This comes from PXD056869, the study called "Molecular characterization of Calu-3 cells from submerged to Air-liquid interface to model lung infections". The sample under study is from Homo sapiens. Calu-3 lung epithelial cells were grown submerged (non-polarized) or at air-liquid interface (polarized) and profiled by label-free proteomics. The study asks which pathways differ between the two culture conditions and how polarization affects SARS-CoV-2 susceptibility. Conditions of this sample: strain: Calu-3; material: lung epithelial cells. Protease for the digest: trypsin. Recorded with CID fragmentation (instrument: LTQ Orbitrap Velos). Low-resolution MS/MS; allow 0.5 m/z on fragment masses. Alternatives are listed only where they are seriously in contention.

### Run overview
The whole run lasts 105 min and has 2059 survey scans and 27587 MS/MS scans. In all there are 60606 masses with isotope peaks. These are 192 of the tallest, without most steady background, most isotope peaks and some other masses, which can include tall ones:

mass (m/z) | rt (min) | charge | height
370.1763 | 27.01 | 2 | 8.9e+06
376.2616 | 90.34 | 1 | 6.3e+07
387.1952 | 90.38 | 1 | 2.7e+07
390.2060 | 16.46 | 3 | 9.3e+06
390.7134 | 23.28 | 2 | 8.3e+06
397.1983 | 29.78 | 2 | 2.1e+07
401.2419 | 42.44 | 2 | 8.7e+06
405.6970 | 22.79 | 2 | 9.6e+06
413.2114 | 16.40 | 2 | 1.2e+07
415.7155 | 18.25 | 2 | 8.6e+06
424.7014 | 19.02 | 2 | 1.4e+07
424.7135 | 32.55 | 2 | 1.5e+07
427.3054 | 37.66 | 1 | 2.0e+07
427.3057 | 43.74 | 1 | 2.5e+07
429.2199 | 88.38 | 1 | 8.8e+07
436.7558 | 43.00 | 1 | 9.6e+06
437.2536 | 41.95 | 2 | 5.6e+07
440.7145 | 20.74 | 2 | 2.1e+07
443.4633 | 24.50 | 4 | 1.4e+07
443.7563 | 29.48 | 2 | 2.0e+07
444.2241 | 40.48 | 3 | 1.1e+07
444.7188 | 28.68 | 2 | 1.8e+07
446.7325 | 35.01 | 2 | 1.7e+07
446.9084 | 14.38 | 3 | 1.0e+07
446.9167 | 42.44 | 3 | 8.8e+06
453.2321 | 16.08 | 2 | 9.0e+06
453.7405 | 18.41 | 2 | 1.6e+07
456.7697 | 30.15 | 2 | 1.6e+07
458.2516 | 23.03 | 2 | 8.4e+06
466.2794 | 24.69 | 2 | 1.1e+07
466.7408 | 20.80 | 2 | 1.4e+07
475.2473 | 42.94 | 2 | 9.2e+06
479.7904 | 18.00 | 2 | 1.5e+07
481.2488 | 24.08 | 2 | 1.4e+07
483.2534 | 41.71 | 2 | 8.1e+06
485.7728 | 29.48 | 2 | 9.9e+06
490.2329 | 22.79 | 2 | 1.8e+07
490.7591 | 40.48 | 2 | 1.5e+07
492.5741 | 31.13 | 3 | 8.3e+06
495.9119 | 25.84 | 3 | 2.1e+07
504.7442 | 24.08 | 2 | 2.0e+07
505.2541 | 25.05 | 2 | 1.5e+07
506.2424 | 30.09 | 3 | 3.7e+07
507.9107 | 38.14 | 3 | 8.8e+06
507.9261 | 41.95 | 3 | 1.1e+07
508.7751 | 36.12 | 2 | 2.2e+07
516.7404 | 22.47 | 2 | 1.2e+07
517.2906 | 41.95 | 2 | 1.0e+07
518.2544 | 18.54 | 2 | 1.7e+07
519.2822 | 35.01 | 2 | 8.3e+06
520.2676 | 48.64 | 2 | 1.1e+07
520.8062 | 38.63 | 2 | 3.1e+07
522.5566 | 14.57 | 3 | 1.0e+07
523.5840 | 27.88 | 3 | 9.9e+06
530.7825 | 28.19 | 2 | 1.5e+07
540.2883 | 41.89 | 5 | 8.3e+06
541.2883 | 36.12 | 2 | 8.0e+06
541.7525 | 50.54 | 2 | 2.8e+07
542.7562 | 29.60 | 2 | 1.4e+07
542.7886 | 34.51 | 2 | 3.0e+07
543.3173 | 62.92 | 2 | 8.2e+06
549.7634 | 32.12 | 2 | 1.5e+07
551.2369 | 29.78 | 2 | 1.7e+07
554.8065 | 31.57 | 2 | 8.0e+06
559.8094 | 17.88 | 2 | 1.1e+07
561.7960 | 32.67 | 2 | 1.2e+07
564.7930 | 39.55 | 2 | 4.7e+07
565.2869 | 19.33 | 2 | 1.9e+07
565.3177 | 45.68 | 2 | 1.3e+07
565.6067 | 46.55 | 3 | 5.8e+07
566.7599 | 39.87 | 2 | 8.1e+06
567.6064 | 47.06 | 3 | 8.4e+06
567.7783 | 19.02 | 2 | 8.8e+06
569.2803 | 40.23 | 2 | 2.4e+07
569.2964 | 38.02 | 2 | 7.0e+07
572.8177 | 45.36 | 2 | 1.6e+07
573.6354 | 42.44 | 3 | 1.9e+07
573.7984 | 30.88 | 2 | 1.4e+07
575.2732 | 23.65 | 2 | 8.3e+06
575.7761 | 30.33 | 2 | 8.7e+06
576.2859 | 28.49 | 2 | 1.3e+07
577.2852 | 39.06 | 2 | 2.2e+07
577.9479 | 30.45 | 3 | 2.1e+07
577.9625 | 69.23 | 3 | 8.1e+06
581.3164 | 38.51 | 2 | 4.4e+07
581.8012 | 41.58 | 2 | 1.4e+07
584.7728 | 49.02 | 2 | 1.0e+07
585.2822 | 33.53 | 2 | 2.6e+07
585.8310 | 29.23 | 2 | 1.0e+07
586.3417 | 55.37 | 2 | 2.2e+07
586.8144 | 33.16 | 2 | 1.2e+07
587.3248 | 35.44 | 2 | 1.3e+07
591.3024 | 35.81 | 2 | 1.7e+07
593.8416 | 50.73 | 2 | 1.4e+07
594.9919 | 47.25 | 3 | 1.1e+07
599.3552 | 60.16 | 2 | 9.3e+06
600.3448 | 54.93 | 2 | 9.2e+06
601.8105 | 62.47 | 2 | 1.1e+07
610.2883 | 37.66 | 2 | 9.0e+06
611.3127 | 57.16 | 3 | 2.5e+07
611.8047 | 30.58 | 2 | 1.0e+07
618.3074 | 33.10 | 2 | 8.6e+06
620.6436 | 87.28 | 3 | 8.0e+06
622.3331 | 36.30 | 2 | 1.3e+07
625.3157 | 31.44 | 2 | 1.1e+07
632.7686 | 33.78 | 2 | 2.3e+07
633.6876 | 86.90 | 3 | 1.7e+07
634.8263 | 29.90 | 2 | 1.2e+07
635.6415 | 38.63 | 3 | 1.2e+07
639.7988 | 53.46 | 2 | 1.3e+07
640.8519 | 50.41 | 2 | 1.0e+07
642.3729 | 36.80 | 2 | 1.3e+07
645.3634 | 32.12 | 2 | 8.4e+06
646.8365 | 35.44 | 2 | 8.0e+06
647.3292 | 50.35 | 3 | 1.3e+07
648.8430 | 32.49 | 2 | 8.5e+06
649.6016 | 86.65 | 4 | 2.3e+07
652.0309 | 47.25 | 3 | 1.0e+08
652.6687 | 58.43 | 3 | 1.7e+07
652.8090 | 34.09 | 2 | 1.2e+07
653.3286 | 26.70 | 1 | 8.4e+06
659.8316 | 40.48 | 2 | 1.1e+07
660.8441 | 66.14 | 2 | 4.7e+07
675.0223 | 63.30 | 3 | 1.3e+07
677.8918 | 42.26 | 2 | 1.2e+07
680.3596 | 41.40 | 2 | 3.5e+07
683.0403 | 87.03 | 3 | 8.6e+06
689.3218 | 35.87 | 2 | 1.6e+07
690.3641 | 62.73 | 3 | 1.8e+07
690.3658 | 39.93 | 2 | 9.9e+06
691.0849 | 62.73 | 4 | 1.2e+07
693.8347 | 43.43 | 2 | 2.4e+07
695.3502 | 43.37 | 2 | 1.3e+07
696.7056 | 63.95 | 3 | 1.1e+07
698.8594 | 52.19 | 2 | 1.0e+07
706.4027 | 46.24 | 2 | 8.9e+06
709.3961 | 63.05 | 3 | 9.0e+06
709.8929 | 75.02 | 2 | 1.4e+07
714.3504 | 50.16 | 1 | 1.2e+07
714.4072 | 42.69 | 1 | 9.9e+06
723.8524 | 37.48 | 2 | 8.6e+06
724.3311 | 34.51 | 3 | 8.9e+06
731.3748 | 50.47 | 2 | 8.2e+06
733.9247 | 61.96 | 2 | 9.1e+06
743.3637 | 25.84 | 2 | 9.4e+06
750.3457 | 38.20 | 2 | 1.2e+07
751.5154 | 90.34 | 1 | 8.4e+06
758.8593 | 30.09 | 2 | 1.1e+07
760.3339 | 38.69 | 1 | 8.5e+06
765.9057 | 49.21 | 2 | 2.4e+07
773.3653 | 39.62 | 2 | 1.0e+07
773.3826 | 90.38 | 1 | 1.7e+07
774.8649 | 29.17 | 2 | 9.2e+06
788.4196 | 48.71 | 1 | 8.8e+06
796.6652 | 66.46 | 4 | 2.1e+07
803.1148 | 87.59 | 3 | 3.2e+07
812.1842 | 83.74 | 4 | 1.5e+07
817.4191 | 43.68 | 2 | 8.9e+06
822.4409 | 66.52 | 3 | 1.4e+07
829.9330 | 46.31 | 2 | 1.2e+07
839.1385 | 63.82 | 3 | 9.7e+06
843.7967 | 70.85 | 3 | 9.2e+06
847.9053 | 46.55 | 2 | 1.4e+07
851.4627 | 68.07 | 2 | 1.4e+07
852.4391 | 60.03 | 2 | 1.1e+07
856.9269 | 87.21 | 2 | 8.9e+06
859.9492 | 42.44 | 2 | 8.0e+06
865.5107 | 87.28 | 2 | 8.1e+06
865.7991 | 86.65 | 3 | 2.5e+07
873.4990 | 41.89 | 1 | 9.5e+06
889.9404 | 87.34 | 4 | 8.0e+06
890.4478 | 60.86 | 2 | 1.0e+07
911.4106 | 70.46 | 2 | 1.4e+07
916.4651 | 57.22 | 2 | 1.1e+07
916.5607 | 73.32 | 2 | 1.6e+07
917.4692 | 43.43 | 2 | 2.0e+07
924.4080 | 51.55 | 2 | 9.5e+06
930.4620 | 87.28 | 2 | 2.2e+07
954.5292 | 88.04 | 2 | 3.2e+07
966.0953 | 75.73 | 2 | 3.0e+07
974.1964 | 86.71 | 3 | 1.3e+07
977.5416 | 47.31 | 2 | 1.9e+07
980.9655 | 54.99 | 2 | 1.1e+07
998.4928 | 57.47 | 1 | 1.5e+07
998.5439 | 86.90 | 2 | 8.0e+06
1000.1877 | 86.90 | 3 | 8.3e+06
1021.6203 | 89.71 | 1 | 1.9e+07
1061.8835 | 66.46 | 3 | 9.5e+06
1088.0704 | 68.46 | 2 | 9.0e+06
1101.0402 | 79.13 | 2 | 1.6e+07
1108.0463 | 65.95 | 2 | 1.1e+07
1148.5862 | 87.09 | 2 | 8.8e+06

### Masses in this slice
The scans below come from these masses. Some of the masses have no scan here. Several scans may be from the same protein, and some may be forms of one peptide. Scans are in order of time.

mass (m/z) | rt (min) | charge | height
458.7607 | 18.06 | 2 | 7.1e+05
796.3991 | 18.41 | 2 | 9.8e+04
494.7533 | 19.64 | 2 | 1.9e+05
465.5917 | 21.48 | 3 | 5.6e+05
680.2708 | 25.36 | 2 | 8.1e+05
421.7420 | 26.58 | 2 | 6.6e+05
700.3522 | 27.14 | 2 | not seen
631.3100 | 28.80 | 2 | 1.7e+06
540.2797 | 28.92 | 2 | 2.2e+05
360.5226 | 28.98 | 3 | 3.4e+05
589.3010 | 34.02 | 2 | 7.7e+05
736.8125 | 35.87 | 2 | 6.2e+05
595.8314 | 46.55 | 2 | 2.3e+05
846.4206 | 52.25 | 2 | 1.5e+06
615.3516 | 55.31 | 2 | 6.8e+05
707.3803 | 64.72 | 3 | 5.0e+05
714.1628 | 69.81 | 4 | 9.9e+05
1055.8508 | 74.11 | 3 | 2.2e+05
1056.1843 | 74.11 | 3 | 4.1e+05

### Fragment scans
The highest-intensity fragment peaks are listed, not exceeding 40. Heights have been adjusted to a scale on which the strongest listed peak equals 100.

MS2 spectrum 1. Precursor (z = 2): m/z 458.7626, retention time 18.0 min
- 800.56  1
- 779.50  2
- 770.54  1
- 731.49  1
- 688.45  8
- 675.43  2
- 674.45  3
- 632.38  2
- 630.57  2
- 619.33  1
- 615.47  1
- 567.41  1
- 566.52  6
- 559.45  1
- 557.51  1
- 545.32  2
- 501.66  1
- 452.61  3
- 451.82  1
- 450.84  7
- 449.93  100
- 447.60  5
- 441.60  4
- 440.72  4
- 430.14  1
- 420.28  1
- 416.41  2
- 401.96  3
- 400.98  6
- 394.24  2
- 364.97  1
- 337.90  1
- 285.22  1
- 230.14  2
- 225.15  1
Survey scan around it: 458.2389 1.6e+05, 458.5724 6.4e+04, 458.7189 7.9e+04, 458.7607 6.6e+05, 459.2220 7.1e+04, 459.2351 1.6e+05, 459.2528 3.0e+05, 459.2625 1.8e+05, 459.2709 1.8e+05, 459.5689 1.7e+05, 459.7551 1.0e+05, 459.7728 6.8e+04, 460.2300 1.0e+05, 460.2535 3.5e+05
Peak identities: 545.32 (y4) | 674.45 (y5) | 394.24 (y6(2+)) | 449.93 (precursor-18(2+)) | 675.43 (y5 iso1)
Putative peptide: ELEEIRK, probability 85%; something unlisted, probability 15%

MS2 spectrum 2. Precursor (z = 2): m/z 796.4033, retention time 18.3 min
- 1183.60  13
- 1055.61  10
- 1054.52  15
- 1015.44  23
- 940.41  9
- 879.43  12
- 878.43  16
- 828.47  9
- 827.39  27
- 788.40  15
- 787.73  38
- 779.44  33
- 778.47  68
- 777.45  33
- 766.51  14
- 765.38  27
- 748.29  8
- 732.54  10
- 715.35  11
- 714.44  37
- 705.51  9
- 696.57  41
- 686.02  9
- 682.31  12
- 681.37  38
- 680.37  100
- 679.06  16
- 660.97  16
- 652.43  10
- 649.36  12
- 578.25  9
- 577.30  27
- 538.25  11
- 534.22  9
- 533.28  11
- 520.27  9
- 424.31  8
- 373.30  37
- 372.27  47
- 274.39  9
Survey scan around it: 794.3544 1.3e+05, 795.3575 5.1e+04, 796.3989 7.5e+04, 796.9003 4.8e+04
Peak identities: 520.27 (y6) | 577.30 (y7) | 714.44 (y8) | 827.39 (y9) | 940.41 (y10) | 1183.60 (y12) | 660.97 (y13(2+)) | 696.57 (y14(2+)) | 538.25 (b5) | 765.38 (b7) | 878.43 (b8) | 1015.44 (b9) | 748.29 (b7-17) | 1054.52 (y11 or b10-18) | 787.73 (precursor-18(2+)) | 578.25 (y7 iso1) | 715.35 (y8 iso1) | 766.51 (b7 iso1) | 828.47 (y9 iso1)
Putative peptide: AEAHENIIHGSGATGK, probability 99%
From: Quinone oxidoreductase (CRYZ, Q08257)

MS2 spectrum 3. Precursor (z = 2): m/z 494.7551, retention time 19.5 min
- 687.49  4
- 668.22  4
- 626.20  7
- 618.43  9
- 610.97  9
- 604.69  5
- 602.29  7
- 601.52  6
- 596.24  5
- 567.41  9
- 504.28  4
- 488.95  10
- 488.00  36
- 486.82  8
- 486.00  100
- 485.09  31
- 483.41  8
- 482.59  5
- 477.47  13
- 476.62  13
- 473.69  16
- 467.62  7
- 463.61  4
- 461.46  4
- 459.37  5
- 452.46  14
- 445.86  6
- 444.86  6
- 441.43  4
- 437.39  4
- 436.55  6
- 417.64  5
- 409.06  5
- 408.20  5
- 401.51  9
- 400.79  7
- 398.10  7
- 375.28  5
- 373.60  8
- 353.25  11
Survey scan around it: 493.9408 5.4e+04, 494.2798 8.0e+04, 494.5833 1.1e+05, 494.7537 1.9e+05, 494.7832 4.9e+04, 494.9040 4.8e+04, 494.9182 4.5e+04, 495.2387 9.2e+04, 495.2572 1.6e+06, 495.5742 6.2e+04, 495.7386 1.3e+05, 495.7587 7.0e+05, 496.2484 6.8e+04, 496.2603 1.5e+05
Peak identities: none made
Putative peptide: not identified

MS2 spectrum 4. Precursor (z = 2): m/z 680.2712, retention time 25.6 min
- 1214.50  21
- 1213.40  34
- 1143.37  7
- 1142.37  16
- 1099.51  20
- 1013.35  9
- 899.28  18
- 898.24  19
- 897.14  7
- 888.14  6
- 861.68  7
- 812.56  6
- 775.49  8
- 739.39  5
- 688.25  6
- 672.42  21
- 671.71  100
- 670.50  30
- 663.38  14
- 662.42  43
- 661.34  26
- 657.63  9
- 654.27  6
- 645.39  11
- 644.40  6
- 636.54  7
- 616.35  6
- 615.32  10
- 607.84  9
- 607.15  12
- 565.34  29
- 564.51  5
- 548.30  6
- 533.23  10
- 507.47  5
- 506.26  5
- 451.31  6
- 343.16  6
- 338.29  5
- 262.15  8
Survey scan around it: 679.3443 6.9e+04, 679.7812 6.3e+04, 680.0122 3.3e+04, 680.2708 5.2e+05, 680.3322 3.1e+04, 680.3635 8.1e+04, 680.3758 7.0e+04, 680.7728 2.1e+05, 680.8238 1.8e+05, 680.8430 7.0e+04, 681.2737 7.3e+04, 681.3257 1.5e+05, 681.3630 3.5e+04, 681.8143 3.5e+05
Peak identities: 688.25 (y6) | 898.24 (b7) | 1013.35 (b8) | 1142.37 (b9) | 1213.40 (b10) | 607.15 (b10(2+)) | 654.27 (b5-18) | 671.71 (precursor-18(2+)) | 1143.37 (b9 iso1) | 1214.50 (b10 iso1)
Putative peptide: TWHSC(+57.02)PEDEAQ, probability 99%
From: Chromobox protein homolog 3 (CBX3, Q13185)

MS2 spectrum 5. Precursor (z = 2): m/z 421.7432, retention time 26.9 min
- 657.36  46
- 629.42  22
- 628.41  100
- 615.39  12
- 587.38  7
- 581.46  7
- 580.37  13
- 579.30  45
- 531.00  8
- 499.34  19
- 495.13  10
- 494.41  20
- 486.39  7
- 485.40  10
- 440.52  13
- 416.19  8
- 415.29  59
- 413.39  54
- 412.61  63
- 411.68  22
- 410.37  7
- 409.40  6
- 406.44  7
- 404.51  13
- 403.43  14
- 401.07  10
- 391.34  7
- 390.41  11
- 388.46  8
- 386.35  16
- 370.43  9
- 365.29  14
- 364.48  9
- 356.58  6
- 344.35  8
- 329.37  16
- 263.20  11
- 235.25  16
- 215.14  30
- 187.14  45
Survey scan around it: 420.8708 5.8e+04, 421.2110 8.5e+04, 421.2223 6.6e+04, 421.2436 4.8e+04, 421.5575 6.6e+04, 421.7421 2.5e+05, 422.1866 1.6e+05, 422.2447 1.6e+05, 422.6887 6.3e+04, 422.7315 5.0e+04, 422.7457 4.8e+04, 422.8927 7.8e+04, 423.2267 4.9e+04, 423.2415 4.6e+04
Peak identities: 386.35 (y3) | 499.34 (y4) | 628.41 (y5) | 215.14 (b2) | 344.35 (b3) | 187.14 (a2) | 412.61 (precursor-18(2+)) | 629.42 (y5 iso1)
Putative peptide: TIEINPR, probability 60%; TLEINPR, probability 15%; something unlisted, probability 25%
I/L variants: identical fragment masses.
From: Quinone oxidoreductase (CRYZ, Q08257) (or a close relative), if the peptide is right

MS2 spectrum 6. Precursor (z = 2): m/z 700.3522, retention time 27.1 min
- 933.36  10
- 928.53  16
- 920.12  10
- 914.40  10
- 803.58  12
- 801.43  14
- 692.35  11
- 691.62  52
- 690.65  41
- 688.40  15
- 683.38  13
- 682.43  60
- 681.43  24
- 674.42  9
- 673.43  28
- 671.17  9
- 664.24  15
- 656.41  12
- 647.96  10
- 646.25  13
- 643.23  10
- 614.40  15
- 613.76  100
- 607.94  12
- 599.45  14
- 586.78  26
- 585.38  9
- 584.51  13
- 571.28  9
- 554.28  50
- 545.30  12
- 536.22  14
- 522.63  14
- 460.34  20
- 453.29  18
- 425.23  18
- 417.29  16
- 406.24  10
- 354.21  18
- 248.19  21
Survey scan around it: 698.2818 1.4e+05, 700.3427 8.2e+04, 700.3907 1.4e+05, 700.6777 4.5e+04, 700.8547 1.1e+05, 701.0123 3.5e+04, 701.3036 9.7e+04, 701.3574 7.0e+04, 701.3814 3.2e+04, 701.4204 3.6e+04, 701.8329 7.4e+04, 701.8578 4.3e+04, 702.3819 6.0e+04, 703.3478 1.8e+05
Peak identities: 417.29 (y3) | 545.30 (y4) | 673.43 (y5) | 801.43 (y6) | 914.40 (y7) | 522.63 (y8(2+)) | 599.45 (b5) | 656.41 (y5-17) | 691.62 (precursor-18(2+)) | 674.42 (y5 iso1)
Putative peptide: NIEELQQQNQR, probability 99%
From: Nucleoprotein TPR (TPR, P12270)

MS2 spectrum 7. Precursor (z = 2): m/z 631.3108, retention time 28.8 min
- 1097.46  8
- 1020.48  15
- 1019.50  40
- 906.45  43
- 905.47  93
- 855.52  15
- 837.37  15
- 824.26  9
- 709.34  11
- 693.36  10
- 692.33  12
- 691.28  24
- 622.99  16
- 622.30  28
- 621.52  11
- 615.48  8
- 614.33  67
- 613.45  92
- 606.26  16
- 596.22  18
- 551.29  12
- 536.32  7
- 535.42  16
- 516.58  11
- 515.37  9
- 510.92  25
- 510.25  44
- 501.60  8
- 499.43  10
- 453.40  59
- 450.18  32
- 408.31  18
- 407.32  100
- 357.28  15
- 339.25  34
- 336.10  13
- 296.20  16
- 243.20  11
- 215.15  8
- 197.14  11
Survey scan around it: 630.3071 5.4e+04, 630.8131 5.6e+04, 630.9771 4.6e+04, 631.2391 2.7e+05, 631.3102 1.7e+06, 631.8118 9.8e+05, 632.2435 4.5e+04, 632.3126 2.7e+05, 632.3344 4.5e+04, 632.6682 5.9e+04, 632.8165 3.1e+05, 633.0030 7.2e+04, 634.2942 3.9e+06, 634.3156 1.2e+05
Peak identities: 407.32 (y3) | 535.42 (y4) | 606.26 (y5) | 905.47 (y8) | 453.40 (y8(2+)) | 1019.50 (y9) | 510.25 (y9(2+)) | 243.20 (b2) | 357.28 (b3) | 855.52 (b8) | 339.25 (b3-18) | 551.29 (b5-18) | 709.34 (b7-18) | 837.37 (b8-18) | 1097.46 (b10-18) | 215.15 (a2) | 622.30 (precursor-18(2+)) | 408.31 (y3 iso1) | 536.32 (y4 iso1) | 906.45 (y8 iso1) | 1020.48 (y9 iso1)
Putative peptide: EINPDSAQPYK, probability 99%
From: Putative protein FAM10A4 (ST13P4, Q8IZP2) (or a close relative)

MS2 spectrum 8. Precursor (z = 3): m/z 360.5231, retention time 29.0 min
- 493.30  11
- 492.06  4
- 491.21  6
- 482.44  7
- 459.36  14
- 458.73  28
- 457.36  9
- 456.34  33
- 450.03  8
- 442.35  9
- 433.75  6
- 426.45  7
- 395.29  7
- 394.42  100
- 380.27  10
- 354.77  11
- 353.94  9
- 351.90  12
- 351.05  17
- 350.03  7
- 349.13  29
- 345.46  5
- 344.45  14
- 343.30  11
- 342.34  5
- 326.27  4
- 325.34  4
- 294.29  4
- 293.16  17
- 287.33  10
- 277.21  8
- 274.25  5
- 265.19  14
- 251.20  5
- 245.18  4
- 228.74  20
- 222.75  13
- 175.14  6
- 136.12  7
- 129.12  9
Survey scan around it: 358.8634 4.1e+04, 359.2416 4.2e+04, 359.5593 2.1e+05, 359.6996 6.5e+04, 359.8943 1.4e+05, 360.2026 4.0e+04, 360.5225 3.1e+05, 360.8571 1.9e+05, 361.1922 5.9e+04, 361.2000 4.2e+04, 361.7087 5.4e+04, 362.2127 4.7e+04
Peak identities: 175.14 (y1) | 222.75 (y3(2+)) | 287.33 (y4(2+)) | 394.42 (y6(2+)) | 458.73 (y7(2+)) | 293.16 (b2) | 265.19 (a2) | 354.77 (precursor-18(3+))
Putative peptide: YEVDELRR, probability 99%
From: Probable ATP-dependent RNA helicase DDX17 (DDX17, Q92841)

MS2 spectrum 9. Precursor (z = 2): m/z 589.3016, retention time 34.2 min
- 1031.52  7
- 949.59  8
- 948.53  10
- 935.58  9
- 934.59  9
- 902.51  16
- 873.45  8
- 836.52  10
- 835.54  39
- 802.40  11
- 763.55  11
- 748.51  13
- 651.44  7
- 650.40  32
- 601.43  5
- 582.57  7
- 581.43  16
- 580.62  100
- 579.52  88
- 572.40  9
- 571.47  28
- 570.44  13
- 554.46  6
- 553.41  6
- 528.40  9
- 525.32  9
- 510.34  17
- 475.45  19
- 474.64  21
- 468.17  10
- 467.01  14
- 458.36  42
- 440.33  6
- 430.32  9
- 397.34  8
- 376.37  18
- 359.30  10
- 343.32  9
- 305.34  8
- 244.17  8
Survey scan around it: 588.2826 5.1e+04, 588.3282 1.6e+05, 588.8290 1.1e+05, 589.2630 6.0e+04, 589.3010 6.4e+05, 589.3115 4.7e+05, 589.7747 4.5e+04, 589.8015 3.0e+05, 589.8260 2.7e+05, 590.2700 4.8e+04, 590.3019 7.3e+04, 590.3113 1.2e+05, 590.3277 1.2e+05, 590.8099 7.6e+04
Peak identities: 305.34 (y3) | 376.37 (y4) | 748.51 (y7) | 835.54 (y8) | 934.59 (y9) | 244.17 (b3) | 343.32 (b4) | 430.32 (b5) | 802.40 (b8) | 873.45 (b9) | 1031.52 (b11) | 359.30 (y4-17) | 458.36 (y5-17) | 570.44 (y6-18) | 571.47 (y6-17) | 902.51 (a10) | 580.62 (precursor-18(2+)) | 572.40 (y6-17 iso1) | 836.52 (y8 iso1)
Putative peptide: GGEVSC(+57.02)LVAGTK, probability 99%
From: Electron transfer flavoprotein subunit alpha, mitochondrial (ETFA, P13804)

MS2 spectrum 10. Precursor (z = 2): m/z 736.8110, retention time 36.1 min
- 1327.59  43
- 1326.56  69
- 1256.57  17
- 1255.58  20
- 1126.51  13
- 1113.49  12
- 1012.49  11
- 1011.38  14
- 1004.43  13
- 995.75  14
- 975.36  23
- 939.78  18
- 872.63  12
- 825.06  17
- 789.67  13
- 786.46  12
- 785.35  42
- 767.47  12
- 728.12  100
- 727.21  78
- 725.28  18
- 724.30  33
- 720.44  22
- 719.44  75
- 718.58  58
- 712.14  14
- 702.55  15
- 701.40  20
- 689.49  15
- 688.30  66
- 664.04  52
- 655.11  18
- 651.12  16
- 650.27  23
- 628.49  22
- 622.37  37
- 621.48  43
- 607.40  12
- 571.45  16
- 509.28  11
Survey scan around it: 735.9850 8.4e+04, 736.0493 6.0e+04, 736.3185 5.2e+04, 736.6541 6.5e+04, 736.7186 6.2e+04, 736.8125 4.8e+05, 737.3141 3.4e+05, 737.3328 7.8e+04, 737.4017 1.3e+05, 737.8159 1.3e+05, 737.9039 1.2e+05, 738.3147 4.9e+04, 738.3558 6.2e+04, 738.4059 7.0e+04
Compared with scan 4, the neutral mass is about 113.08 Da heavier. The peaks in common include scan 4's y6. Shifted by that mass, divided by the ion's charge: scan 4's b7 to 1011.38 (b8 here), b8 to 1126.51 (b9 here), b9 to 1255.58 (b10 here), b10 to 1326.56 (b11 here), b10(2+) to 664.04 (b11(2+) here).
Peak identities: 688.30 (y6) | 785.35 (b6) | 1011.38 (b8) | 1126.51 (b9) | 1255.58 (b10) | 628.49 (b10(2+)) | 1326.56 (b11) | 664.04 (b11(2+)) | 607.40 (b5-18) | 767.47 (b6-18) | 728.12 (precursor-18(2+)) | 689.49 (y6 iso1) | 786.46 (b6 iso1) | 1012.49 (b8 iso1) | 1256.57 (b10 iso1) | 1327.59 (b11 iso1)
Putative peptide: LTWHSC(+57.02)PEDEAQ, probability 90%
From: Chromobox protein homolog 3 (CBX3, Q13185)

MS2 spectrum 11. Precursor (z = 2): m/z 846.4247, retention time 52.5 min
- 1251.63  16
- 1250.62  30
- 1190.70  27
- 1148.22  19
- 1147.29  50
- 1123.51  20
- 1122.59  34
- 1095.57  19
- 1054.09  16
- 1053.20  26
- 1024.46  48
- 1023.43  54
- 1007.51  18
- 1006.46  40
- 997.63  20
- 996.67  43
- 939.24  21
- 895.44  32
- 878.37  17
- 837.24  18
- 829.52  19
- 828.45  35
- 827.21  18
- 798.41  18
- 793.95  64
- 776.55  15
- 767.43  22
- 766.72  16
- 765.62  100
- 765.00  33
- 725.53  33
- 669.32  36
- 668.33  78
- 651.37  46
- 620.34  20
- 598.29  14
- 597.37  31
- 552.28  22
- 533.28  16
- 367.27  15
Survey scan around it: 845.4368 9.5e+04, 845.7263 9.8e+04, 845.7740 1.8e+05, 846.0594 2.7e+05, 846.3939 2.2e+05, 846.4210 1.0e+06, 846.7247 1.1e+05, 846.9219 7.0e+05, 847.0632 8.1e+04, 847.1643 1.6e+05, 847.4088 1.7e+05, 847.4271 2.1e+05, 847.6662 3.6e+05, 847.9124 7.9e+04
Peak identities: 367.27 (y3) | 597.37 (y5) | 668.33 (y6) | 767.43 (y7) | 895.44 (y8) | 1023.43 (y9) | 1122.59 (y10) | 1250.62 (y11) | 725.53 (y13(2+)) | 1095.57 (b10) | 878.37 (y8-17) | 552.28 (b5-18) | 651.37 (b6-18) | 1006.46 (b9-18 or y9-17) | 837.24 (precursor-18(2+)) | 598.29 (y5 iso1) | 1123.51 (y10 iso1) | 1251.63 (y11 iso1)
Putative peptide: ELAQQVQQVADDYGK, probability 99%
From: Probable ATP-dependent RNA helicase DDX17 (DDX17, Q92841)

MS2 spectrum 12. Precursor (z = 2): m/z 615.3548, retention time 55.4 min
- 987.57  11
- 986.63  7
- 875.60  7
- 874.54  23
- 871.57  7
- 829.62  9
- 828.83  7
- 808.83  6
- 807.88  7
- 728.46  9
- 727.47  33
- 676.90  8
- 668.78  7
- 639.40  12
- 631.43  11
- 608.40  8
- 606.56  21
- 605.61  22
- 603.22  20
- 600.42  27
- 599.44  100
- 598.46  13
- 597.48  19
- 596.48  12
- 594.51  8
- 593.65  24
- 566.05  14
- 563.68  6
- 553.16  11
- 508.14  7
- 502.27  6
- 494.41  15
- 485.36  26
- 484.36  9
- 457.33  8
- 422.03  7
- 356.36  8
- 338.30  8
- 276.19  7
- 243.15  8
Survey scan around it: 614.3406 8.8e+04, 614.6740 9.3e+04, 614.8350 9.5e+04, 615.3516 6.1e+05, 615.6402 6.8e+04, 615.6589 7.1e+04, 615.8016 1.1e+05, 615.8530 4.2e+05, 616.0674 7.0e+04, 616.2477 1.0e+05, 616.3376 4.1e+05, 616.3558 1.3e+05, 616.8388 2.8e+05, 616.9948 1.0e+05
Peak identities: 502.27 (y4) | 599.44 (y5) | 727.47 (y6) | 874.54 (y7) | 987.57 (y8) | 494.41 (y8(2+)) | 243.15 (b2) | 356.36 (b3) | 631.43 (b5) | 728.46 (b6) | 484.36 (y4-18) | 338.30 (b3-18) | 485.36 (b4-18 or y4-17) | 600.42 (y5 iso1) | 875.60 (y7 iso1)
Putative peptide: ELLFQPEVVR, probability 99%
From: Catenin delta-1 (CTNND1, O60716)

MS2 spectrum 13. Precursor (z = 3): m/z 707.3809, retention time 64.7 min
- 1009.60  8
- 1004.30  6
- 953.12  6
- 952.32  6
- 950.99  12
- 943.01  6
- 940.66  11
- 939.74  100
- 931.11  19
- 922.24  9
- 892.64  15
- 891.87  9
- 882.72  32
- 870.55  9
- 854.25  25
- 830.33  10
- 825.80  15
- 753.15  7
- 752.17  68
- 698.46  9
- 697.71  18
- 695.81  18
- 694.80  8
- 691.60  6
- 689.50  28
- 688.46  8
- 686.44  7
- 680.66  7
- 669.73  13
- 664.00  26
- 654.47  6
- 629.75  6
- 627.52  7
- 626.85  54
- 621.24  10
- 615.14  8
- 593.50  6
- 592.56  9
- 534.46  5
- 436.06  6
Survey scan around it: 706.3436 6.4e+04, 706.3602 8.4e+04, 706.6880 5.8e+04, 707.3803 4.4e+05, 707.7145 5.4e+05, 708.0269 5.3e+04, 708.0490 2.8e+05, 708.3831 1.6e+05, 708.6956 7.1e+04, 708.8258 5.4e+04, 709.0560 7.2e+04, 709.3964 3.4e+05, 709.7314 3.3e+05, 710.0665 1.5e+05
Peak identities: 870.55 (y7) | 436.06 (y7(2+)) | 752.17 (y12(2+)) | 825.80 (y13(2+)) | 854.25 (y14(2+)) | 882.72 (y15(2+)) | 939.74 (y16(2+)) | 626.85 (y16(3+)) | 1004.30 (y17(2+)) | 669.73 (y17(3+))
Putative peptide: LENGGFPYEKDLIEAIRR, probability 90%
From: Migration and invasion enhancer 1 (MIEN1, Q9BRT3)

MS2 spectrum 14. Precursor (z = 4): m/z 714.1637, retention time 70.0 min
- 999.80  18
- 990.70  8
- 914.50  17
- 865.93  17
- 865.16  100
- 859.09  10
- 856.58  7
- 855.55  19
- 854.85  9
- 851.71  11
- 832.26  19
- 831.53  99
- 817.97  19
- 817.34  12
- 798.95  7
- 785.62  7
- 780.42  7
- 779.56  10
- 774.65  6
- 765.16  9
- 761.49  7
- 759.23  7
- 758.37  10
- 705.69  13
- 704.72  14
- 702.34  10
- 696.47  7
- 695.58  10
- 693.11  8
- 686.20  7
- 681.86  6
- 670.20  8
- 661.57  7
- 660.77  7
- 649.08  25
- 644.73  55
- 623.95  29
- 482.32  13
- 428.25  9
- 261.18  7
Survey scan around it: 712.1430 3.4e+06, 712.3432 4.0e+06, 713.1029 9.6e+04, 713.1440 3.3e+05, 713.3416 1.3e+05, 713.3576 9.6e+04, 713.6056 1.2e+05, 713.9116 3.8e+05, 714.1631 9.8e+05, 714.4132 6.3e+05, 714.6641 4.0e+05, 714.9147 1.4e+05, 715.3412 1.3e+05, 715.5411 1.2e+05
Peak identities: 482.32 (y4) | 758.37 (y6) | 855.55 (y7) | 428.25 (y7(2+)) | 774.65 (y13(2+)) | 761.49 (y19(3+)) | 798.95 (y20(3+)) | 865.16 (y22(3+)) | 261.18 (b2) | 999.80 (b17(2+)) | 644.73 (b11-18(2+)) | 990.70 (b17-18(2+)) | 856.58 (y7 iso1)
Putative peptide: IFTPLLHQIELEKPKPIPYIYGSR with an M+1 precursor, probability 80%; something unlisted, probability 20%
From: Glucose-6-phosphate 1-dehydrogenase (G6PD, P11413), if the peptide is right

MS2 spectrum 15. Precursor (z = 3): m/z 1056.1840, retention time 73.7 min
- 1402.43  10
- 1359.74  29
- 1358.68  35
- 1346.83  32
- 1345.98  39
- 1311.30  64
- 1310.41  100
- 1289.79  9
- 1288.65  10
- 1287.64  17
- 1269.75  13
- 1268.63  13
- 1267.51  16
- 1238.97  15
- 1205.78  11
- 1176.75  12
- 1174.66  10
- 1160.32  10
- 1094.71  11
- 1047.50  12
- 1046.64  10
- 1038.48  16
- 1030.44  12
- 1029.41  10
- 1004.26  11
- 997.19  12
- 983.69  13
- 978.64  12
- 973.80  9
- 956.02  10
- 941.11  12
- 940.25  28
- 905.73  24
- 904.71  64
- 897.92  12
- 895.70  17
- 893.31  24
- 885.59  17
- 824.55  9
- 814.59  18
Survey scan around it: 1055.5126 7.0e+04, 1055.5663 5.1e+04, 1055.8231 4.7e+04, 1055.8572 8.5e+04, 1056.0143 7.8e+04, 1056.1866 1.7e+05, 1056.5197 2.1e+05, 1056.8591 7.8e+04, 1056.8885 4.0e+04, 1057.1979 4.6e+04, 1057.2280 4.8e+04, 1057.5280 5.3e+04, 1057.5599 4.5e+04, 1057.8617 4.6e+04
Peak identities: 1267.51 (y11) | 904.71 (y15(2+)) | 1094.71 (y19(2+)) | 1174.66 (b11) | 1287.64 (b12) | 1358.68 (b13) | 885.59 (b16(2+)) | 978.64 (b18(2+)) | 1029.41 (y9-18) | 1030.44 (y9-17) | 1047.50 (y9 or a10) | 1268.63 (y11 iso1) | 1288.65 (b12 iso1) | 1359.74 (b13 iso1)
Putative peptide: ELDALGHELPVLAPQWEGYDELQTDGNR with an M+1 precursor, probability 85%; something unlisted, probability 15%
From: BH3-interacting domain death agonist (BID, P55957)

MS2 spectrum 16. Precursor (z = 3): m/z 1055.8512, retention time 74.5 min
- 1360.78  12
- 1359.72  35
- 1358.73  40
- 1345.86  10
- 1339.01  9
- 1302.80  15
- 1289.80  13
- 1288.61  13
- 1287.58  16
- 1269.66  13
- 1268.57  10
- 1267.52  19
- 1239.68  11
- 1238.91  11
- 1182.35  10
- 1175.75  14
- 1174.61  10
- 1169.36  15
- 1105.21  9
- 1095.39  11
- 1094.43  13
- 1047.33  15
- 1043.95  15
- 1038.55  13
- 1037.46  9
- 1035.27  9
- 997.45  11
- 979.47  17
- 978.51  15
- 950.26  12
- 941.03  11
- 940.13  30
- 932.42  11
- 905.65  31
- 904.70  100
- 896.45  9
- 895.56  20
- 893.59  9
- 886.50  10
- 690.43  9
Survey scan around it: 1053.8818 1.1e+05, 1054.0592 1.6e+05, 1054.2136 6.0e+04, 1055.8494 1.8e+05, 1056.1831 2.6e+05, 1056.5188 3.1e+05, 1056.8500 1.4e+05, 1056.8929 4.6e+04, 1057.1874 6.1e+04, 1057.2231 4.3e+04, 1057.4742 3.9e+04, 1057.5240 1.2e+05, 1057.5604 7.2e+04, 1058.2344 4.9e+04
Peak identities: 690.43 (y6) | 932.42 (y8) | 1047.33 (y9) | 1267.52 (y11) | 904.70 (y15(2+)) | 940.13 (y16(2+)) | 1094.43 (y19(2+)) | 1174.61 (b11) | 1287.58 (b12) | 1358.73 (b13) | 950.26 (b17(2+)) | 1182.35 (b21(2+)) | 1238.91 (b22(2+)) | 1302.80 (b23(2+)) | 1269.66 (b12-18) | 978.51 (b9 or b18(2+)) | 1268.57 (y11 iso1) | 1288.61 (b12 iso1) | 1359.72 (b13 iso1)
Putative peptide: ELDALGHELPVLAPQWEGYDELQTDGNR, probability 90%
From: BH3-interacting domain death agonist (BID, P55957)

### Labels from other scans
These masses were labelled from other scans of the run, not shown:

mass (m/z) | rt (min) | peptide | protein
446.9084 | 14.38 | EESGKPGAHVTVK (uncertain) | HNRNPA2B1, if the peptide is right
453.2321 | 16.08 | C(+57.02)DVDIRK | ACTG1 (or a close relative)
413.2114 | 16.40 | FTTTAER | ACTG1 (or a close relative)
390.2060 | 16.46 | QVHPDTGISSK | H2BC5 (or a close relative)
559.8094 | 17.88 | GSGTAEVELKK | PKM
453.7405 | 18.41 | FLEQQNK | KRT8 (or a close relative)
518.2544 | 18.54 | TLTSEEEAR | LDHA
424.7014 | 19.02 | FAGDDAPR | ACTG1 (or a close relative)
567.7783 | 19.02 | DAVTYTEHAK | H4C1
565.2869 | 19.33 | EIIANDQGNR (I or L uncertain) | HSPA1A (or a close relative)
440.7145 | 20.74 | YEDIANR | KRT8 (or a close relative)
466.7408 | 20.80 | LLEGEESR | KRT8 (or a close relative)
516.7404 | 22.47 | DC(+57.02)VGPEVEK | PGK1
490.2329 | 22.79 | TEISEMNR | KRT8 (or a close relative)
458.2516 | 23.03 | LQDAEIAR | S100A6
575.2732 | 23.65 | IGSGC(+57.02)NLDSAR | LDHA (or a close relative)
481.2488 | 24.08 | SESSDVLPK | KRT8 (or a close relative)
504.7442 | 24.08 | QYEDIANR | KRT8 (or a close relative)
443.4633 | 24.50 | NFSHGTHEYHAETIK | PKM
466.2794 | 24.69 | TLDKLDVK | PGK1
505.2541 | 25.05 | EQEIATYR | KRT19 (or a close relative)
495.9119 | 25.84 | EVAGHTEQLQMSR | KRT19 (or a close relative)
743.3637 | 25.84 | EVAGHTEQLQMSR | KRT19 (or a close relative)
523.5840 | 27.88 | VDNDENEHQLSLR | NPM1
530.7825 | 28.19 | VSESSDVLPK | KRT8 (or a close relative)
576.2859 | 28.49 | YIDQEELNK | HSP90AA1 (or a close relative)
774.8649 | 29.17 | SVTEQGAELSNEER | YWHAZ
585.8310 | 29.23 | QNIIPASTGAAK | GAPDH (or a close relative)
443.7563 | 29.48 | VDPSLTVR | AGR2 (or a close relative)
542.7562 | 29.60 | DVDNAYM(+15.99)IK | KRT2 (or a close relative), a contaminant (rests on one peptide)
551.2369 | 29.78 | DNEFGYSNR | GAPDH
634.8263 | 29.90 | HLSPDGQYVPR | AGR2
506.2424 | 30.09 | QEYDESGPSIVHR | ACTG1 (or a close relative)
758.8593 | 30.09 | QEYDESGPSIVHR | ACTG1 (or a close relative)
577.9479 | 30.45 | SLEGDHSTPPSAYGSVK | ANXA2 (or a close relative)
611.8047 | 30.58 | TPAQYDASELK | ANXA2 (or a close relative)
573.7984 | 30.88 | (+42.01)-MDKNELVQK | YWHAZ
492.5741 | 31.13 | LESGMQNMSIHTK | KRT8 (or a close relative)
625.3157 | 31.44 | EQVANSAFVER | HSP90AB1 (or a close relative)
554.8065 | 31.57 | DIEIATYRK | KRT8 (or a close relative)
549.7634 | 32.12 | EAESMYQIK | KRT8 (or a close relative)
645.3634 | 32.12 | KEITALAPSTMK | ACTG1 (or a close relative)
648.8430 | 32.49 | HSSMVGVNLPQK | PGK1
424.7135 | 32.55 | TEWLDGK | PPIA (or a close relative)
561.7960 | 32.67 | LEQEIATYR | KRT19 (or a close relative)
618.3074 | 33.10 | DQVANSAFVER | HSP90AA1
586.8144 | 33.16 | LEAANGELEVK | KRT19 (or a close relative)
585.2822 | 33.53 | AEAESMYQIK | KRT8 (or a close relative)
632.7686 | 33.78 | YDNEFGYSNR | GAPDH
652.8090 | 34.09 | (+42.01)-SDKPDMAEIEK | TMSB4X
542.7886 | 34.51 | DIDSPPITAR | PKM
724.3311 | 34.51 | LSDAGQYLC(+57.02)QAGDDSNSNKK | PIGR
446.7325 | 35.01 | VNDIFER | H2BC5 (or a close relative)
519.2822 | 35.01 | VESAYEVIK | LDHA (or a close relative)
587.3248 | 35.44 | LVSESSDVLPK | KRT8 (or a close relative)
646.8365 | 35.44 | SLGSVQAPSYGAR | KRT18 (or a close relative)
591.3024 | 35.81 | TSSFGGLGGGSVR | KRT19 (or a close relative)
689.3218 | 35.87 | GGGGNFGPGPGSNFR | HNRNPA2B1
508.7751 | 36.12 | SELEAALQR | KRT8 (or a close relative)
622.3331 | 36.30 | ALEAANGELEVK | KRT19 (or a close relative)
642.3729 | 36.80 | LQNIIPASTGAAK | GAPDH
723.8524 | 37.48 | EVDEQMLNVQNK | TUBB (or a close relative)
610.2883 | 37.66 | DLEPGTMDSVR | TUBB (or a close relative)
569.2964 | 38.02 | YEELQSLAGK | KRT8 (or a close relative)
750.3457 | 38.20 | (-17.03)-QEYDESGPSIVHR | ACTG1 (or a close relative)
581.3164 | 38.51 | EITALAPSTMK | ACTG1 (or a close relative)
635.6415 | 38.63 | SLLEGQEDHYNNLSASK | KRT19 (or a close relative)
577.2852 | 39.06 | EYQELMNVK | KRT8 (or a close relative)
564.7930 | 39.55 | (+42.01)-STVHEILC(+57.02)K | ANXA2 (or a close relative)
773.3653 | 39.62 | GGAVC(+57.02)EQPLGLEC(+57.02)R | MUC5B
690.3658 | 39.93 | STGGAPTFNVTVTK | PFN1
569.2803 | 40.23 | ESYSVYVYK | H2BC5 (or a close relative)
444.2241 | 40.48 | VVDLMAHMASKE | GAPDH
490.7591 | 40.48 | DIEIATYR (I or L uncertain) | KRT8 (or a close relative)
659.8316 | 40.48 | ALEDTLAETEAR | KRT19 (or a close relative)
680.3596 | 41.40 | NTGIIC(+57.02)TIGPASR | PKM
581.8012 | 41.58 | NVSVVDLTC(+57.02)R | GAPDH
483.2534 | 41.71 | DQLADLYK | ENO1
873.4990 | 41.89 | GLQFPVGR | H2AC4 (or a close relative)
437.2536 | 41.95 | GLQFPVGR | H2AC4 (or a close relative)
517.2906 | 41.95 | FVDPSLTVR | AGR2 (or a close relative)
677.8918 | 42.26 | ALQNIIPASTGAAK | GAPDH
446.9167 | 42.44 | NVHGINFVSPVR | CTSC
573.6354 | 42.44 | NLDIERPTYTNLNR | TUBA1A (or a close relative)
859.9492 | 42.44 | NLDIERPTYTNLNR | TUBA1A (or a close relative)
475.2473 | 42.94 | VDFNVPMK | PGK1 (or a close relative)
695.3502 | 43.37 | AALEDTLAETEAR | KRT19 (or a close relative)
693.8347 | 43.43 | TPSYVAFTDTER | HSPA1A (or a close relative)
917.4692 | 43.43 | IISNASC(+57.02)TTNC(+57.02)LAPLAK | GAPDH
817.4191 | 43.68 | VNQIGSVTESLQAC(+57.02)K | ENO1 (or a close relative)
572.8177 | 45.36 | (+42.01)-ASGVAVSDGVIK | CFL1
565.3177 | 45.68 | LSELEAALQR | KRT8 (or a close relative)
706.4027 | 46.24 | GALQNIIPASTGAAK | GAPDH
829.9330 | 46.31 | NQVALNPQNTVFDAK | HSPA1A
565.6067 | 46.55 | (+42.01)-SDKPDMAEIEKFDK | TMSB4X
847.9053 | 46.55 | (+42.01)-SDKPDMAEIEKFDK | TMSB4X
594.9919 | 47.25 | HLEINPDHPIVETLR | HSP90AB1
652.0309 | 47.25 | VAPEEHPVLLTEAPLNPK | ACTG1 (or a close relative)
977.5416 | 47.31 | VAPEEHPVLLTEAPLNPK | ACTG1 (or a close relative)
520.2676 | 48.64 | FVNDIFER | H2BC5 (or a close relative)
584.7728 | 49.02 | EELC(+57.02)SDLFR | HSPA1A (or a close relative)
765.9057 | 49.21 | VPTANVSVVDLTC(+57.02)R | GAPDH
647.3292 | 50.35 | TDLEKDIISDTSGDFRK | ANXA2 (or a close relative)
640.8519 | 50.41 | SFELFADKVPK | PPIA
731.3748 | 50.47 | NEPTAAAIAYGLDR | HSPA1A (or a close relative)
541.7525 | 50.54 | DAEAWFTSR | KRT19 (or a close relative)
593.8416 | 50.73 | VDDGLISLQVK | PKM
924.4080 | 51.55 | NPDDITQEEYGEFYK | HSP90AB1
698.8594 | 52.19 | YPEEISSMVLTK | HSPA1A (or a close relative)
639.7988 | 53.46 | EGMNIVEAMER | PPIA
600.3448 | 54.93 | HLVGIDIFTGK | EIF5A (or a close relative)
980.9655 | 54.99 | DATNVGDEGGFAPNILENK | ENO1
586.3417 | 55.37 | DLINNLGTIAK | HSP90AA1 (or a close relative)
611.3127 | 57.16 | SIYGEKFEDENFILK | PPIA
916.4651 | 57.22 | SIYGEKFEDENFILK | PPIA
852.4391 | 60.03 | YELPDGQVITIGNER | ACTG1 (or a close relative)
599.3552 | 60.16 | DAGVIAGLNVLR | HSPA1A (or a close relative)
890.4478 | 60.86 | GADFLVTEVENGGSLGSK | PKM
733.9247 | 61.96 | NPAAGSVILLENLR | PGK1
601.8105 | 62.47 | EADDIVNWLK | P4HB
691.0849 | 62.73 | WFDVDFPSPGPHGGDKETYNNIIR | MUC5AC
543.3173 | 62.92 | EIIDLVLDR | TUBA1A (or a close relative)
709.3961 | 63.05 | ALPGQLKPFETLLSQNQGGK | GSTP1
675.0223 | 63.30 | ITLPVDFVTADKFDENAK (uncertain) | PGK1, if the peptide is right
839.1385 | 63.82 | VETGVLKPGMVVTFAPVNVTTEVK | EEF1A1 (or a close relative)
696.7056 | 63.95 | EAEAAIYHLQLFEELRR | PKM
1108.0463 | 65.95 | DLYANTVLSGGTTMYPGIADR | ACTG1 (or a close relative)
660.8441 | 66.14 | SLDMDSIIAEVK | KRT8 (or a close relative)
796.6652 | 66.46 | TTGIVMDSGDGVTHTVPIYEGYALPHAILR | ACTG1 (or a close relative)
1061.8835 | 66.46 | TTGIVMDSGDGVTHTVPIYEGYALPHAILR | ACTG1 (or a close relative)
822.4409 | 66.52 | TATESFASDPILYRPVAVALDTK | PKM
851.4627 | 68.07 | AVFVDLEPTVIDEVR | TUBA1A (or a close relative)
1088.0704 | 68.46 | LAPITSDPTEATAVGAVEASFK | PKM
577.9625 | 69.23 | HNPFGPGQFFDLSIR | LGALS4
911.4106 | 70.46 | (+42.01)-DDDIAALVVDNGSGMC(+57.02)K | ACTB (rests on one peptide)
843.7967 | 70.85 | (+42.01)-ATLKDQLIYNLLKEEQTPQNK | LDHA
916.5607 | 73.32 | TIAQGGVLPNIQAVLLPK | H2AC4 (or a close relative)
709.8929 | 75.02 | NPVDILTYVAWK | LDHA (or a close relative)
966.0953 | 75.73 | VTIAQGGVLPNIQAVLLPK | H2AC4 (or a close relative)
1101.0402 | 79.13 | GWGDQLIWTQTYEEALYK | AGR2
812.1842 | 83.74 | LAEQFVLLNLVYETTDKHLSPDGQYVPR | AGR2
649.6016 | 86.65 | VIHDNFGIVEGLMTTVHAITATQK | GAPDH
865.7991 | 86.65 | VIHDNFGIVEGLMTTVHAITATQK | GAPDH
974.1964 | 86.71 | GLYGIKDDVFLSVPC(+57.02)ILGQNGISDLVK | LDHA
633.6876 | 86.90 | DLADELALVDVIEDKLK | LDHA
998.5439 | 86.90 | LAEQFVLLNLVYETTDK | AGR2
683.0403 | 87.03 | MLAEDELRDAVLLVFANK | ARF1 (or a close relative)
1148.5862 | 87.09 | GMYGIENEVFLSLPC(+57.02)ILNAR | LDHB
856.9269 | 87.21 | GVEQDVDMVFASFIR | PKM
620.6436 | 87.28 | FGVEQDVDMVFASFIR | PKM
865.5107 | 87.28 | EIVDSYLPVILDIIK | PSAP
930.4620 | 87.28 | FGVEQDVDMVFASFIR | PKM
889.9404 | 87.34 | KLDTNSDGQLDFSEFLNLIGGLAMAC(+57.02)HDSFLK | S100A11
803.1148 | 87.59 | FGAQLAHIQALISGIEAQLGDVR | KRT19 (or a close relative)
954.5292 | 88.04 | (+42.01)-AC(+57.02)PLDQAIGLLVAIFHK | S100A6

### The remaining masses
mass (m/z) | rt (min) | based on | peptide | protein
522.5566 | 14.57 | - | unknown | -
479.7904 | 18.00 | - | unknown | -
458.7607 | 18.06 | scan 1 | ELEEIRK | -
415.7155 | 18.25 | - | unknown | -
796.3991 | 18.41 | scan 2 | AEAHENIIHGSGATGK | CRYZ
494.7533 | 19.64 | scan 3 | unknown | -
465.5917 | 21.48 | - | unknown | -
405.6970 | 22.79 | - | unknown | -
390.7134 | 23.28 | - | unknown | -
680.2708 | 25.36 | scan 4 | TWHSC(+57.02)PEDEAQ | CBX3
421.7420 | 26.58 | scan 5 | TIEINPR (uncertain) | CRYZ (or a close relative), if the peptide is right
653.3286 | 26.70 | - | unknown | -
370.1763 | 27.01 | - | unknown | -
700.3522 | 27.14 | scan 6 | NIEELQQQNQR | TPR
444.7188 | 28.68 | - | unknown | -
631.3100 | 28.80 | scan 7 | EINPDSAQPYK | ST13P4 (or a close relative)
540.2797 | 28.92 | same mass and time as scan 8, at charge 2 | YEVDELRR | DDX17
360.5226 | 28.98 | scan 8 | YEVDELRR | DDX17
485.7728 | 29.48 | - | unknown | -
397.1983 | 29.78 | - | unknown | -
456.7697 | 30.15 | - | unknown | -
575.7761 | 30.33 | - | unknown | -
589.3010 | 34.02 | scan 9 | GGEVSC(+57.02)LVAGTK | ETFA
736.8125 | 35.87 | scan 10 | LTWHSC(+57.02)PEDEAQ | CBX3
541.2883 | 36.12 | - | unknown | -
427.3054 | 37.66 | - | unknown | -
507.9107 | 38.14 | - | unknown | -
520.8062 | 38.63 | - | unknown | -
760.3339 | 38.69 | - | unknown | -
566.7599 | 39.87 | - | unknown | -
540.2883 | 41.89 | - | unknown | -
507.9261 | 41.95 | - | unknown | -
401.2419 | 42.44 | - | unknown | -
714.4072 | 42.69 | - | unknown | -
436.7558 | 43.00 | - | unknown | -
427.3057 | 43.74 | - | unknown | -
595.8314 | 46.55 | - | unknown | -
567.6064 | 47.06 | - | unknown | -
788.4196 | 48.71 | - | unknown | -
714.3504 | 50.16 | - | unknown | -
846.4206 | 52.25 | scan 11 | ELAQQVQQVADDYGK | DDX17
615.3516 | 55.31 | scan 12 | ELLFQPEVVR | CTNND1
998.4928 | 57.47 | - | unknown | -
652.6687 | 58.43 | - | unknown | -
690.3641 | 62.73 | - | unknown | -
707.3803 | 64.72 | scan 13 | LENGGFPYEKDLIEAIRR | MIEN1
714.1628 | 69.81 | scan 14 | IFTPLLHQIELEKPKPIPYIYGSR with an M+1 precursor (uncertain) | G6PD, if the peptide is right
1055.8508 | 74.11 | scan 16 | ELDALGHELPVLAPQWEGYDELQTDGNR | BID
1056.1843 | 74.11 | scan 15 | ELDALGHELPVLAPQWEGYDELQTDGNR with an M+1 precursor | BID
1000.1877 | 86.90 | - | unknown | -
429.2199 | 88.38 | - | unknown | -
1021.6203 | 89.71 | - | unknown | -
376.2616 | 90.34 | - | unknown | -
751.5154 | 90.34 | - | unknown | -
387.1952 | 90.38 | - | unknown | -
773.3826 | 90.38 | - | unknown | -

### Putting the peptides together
- Scans 4 and 10: 2 peptides of Chromobox protein homolog 3 (CBX3, Q13185). These scans cover residues 172-183 of its 183 residues.
- Scans 8 and 11: 2 peptides of Probable ATP-dependent RNA helicase DDX17 (DDX17, Q92841). These scans cover residues 147-154 and 255-269 of its 729 residues.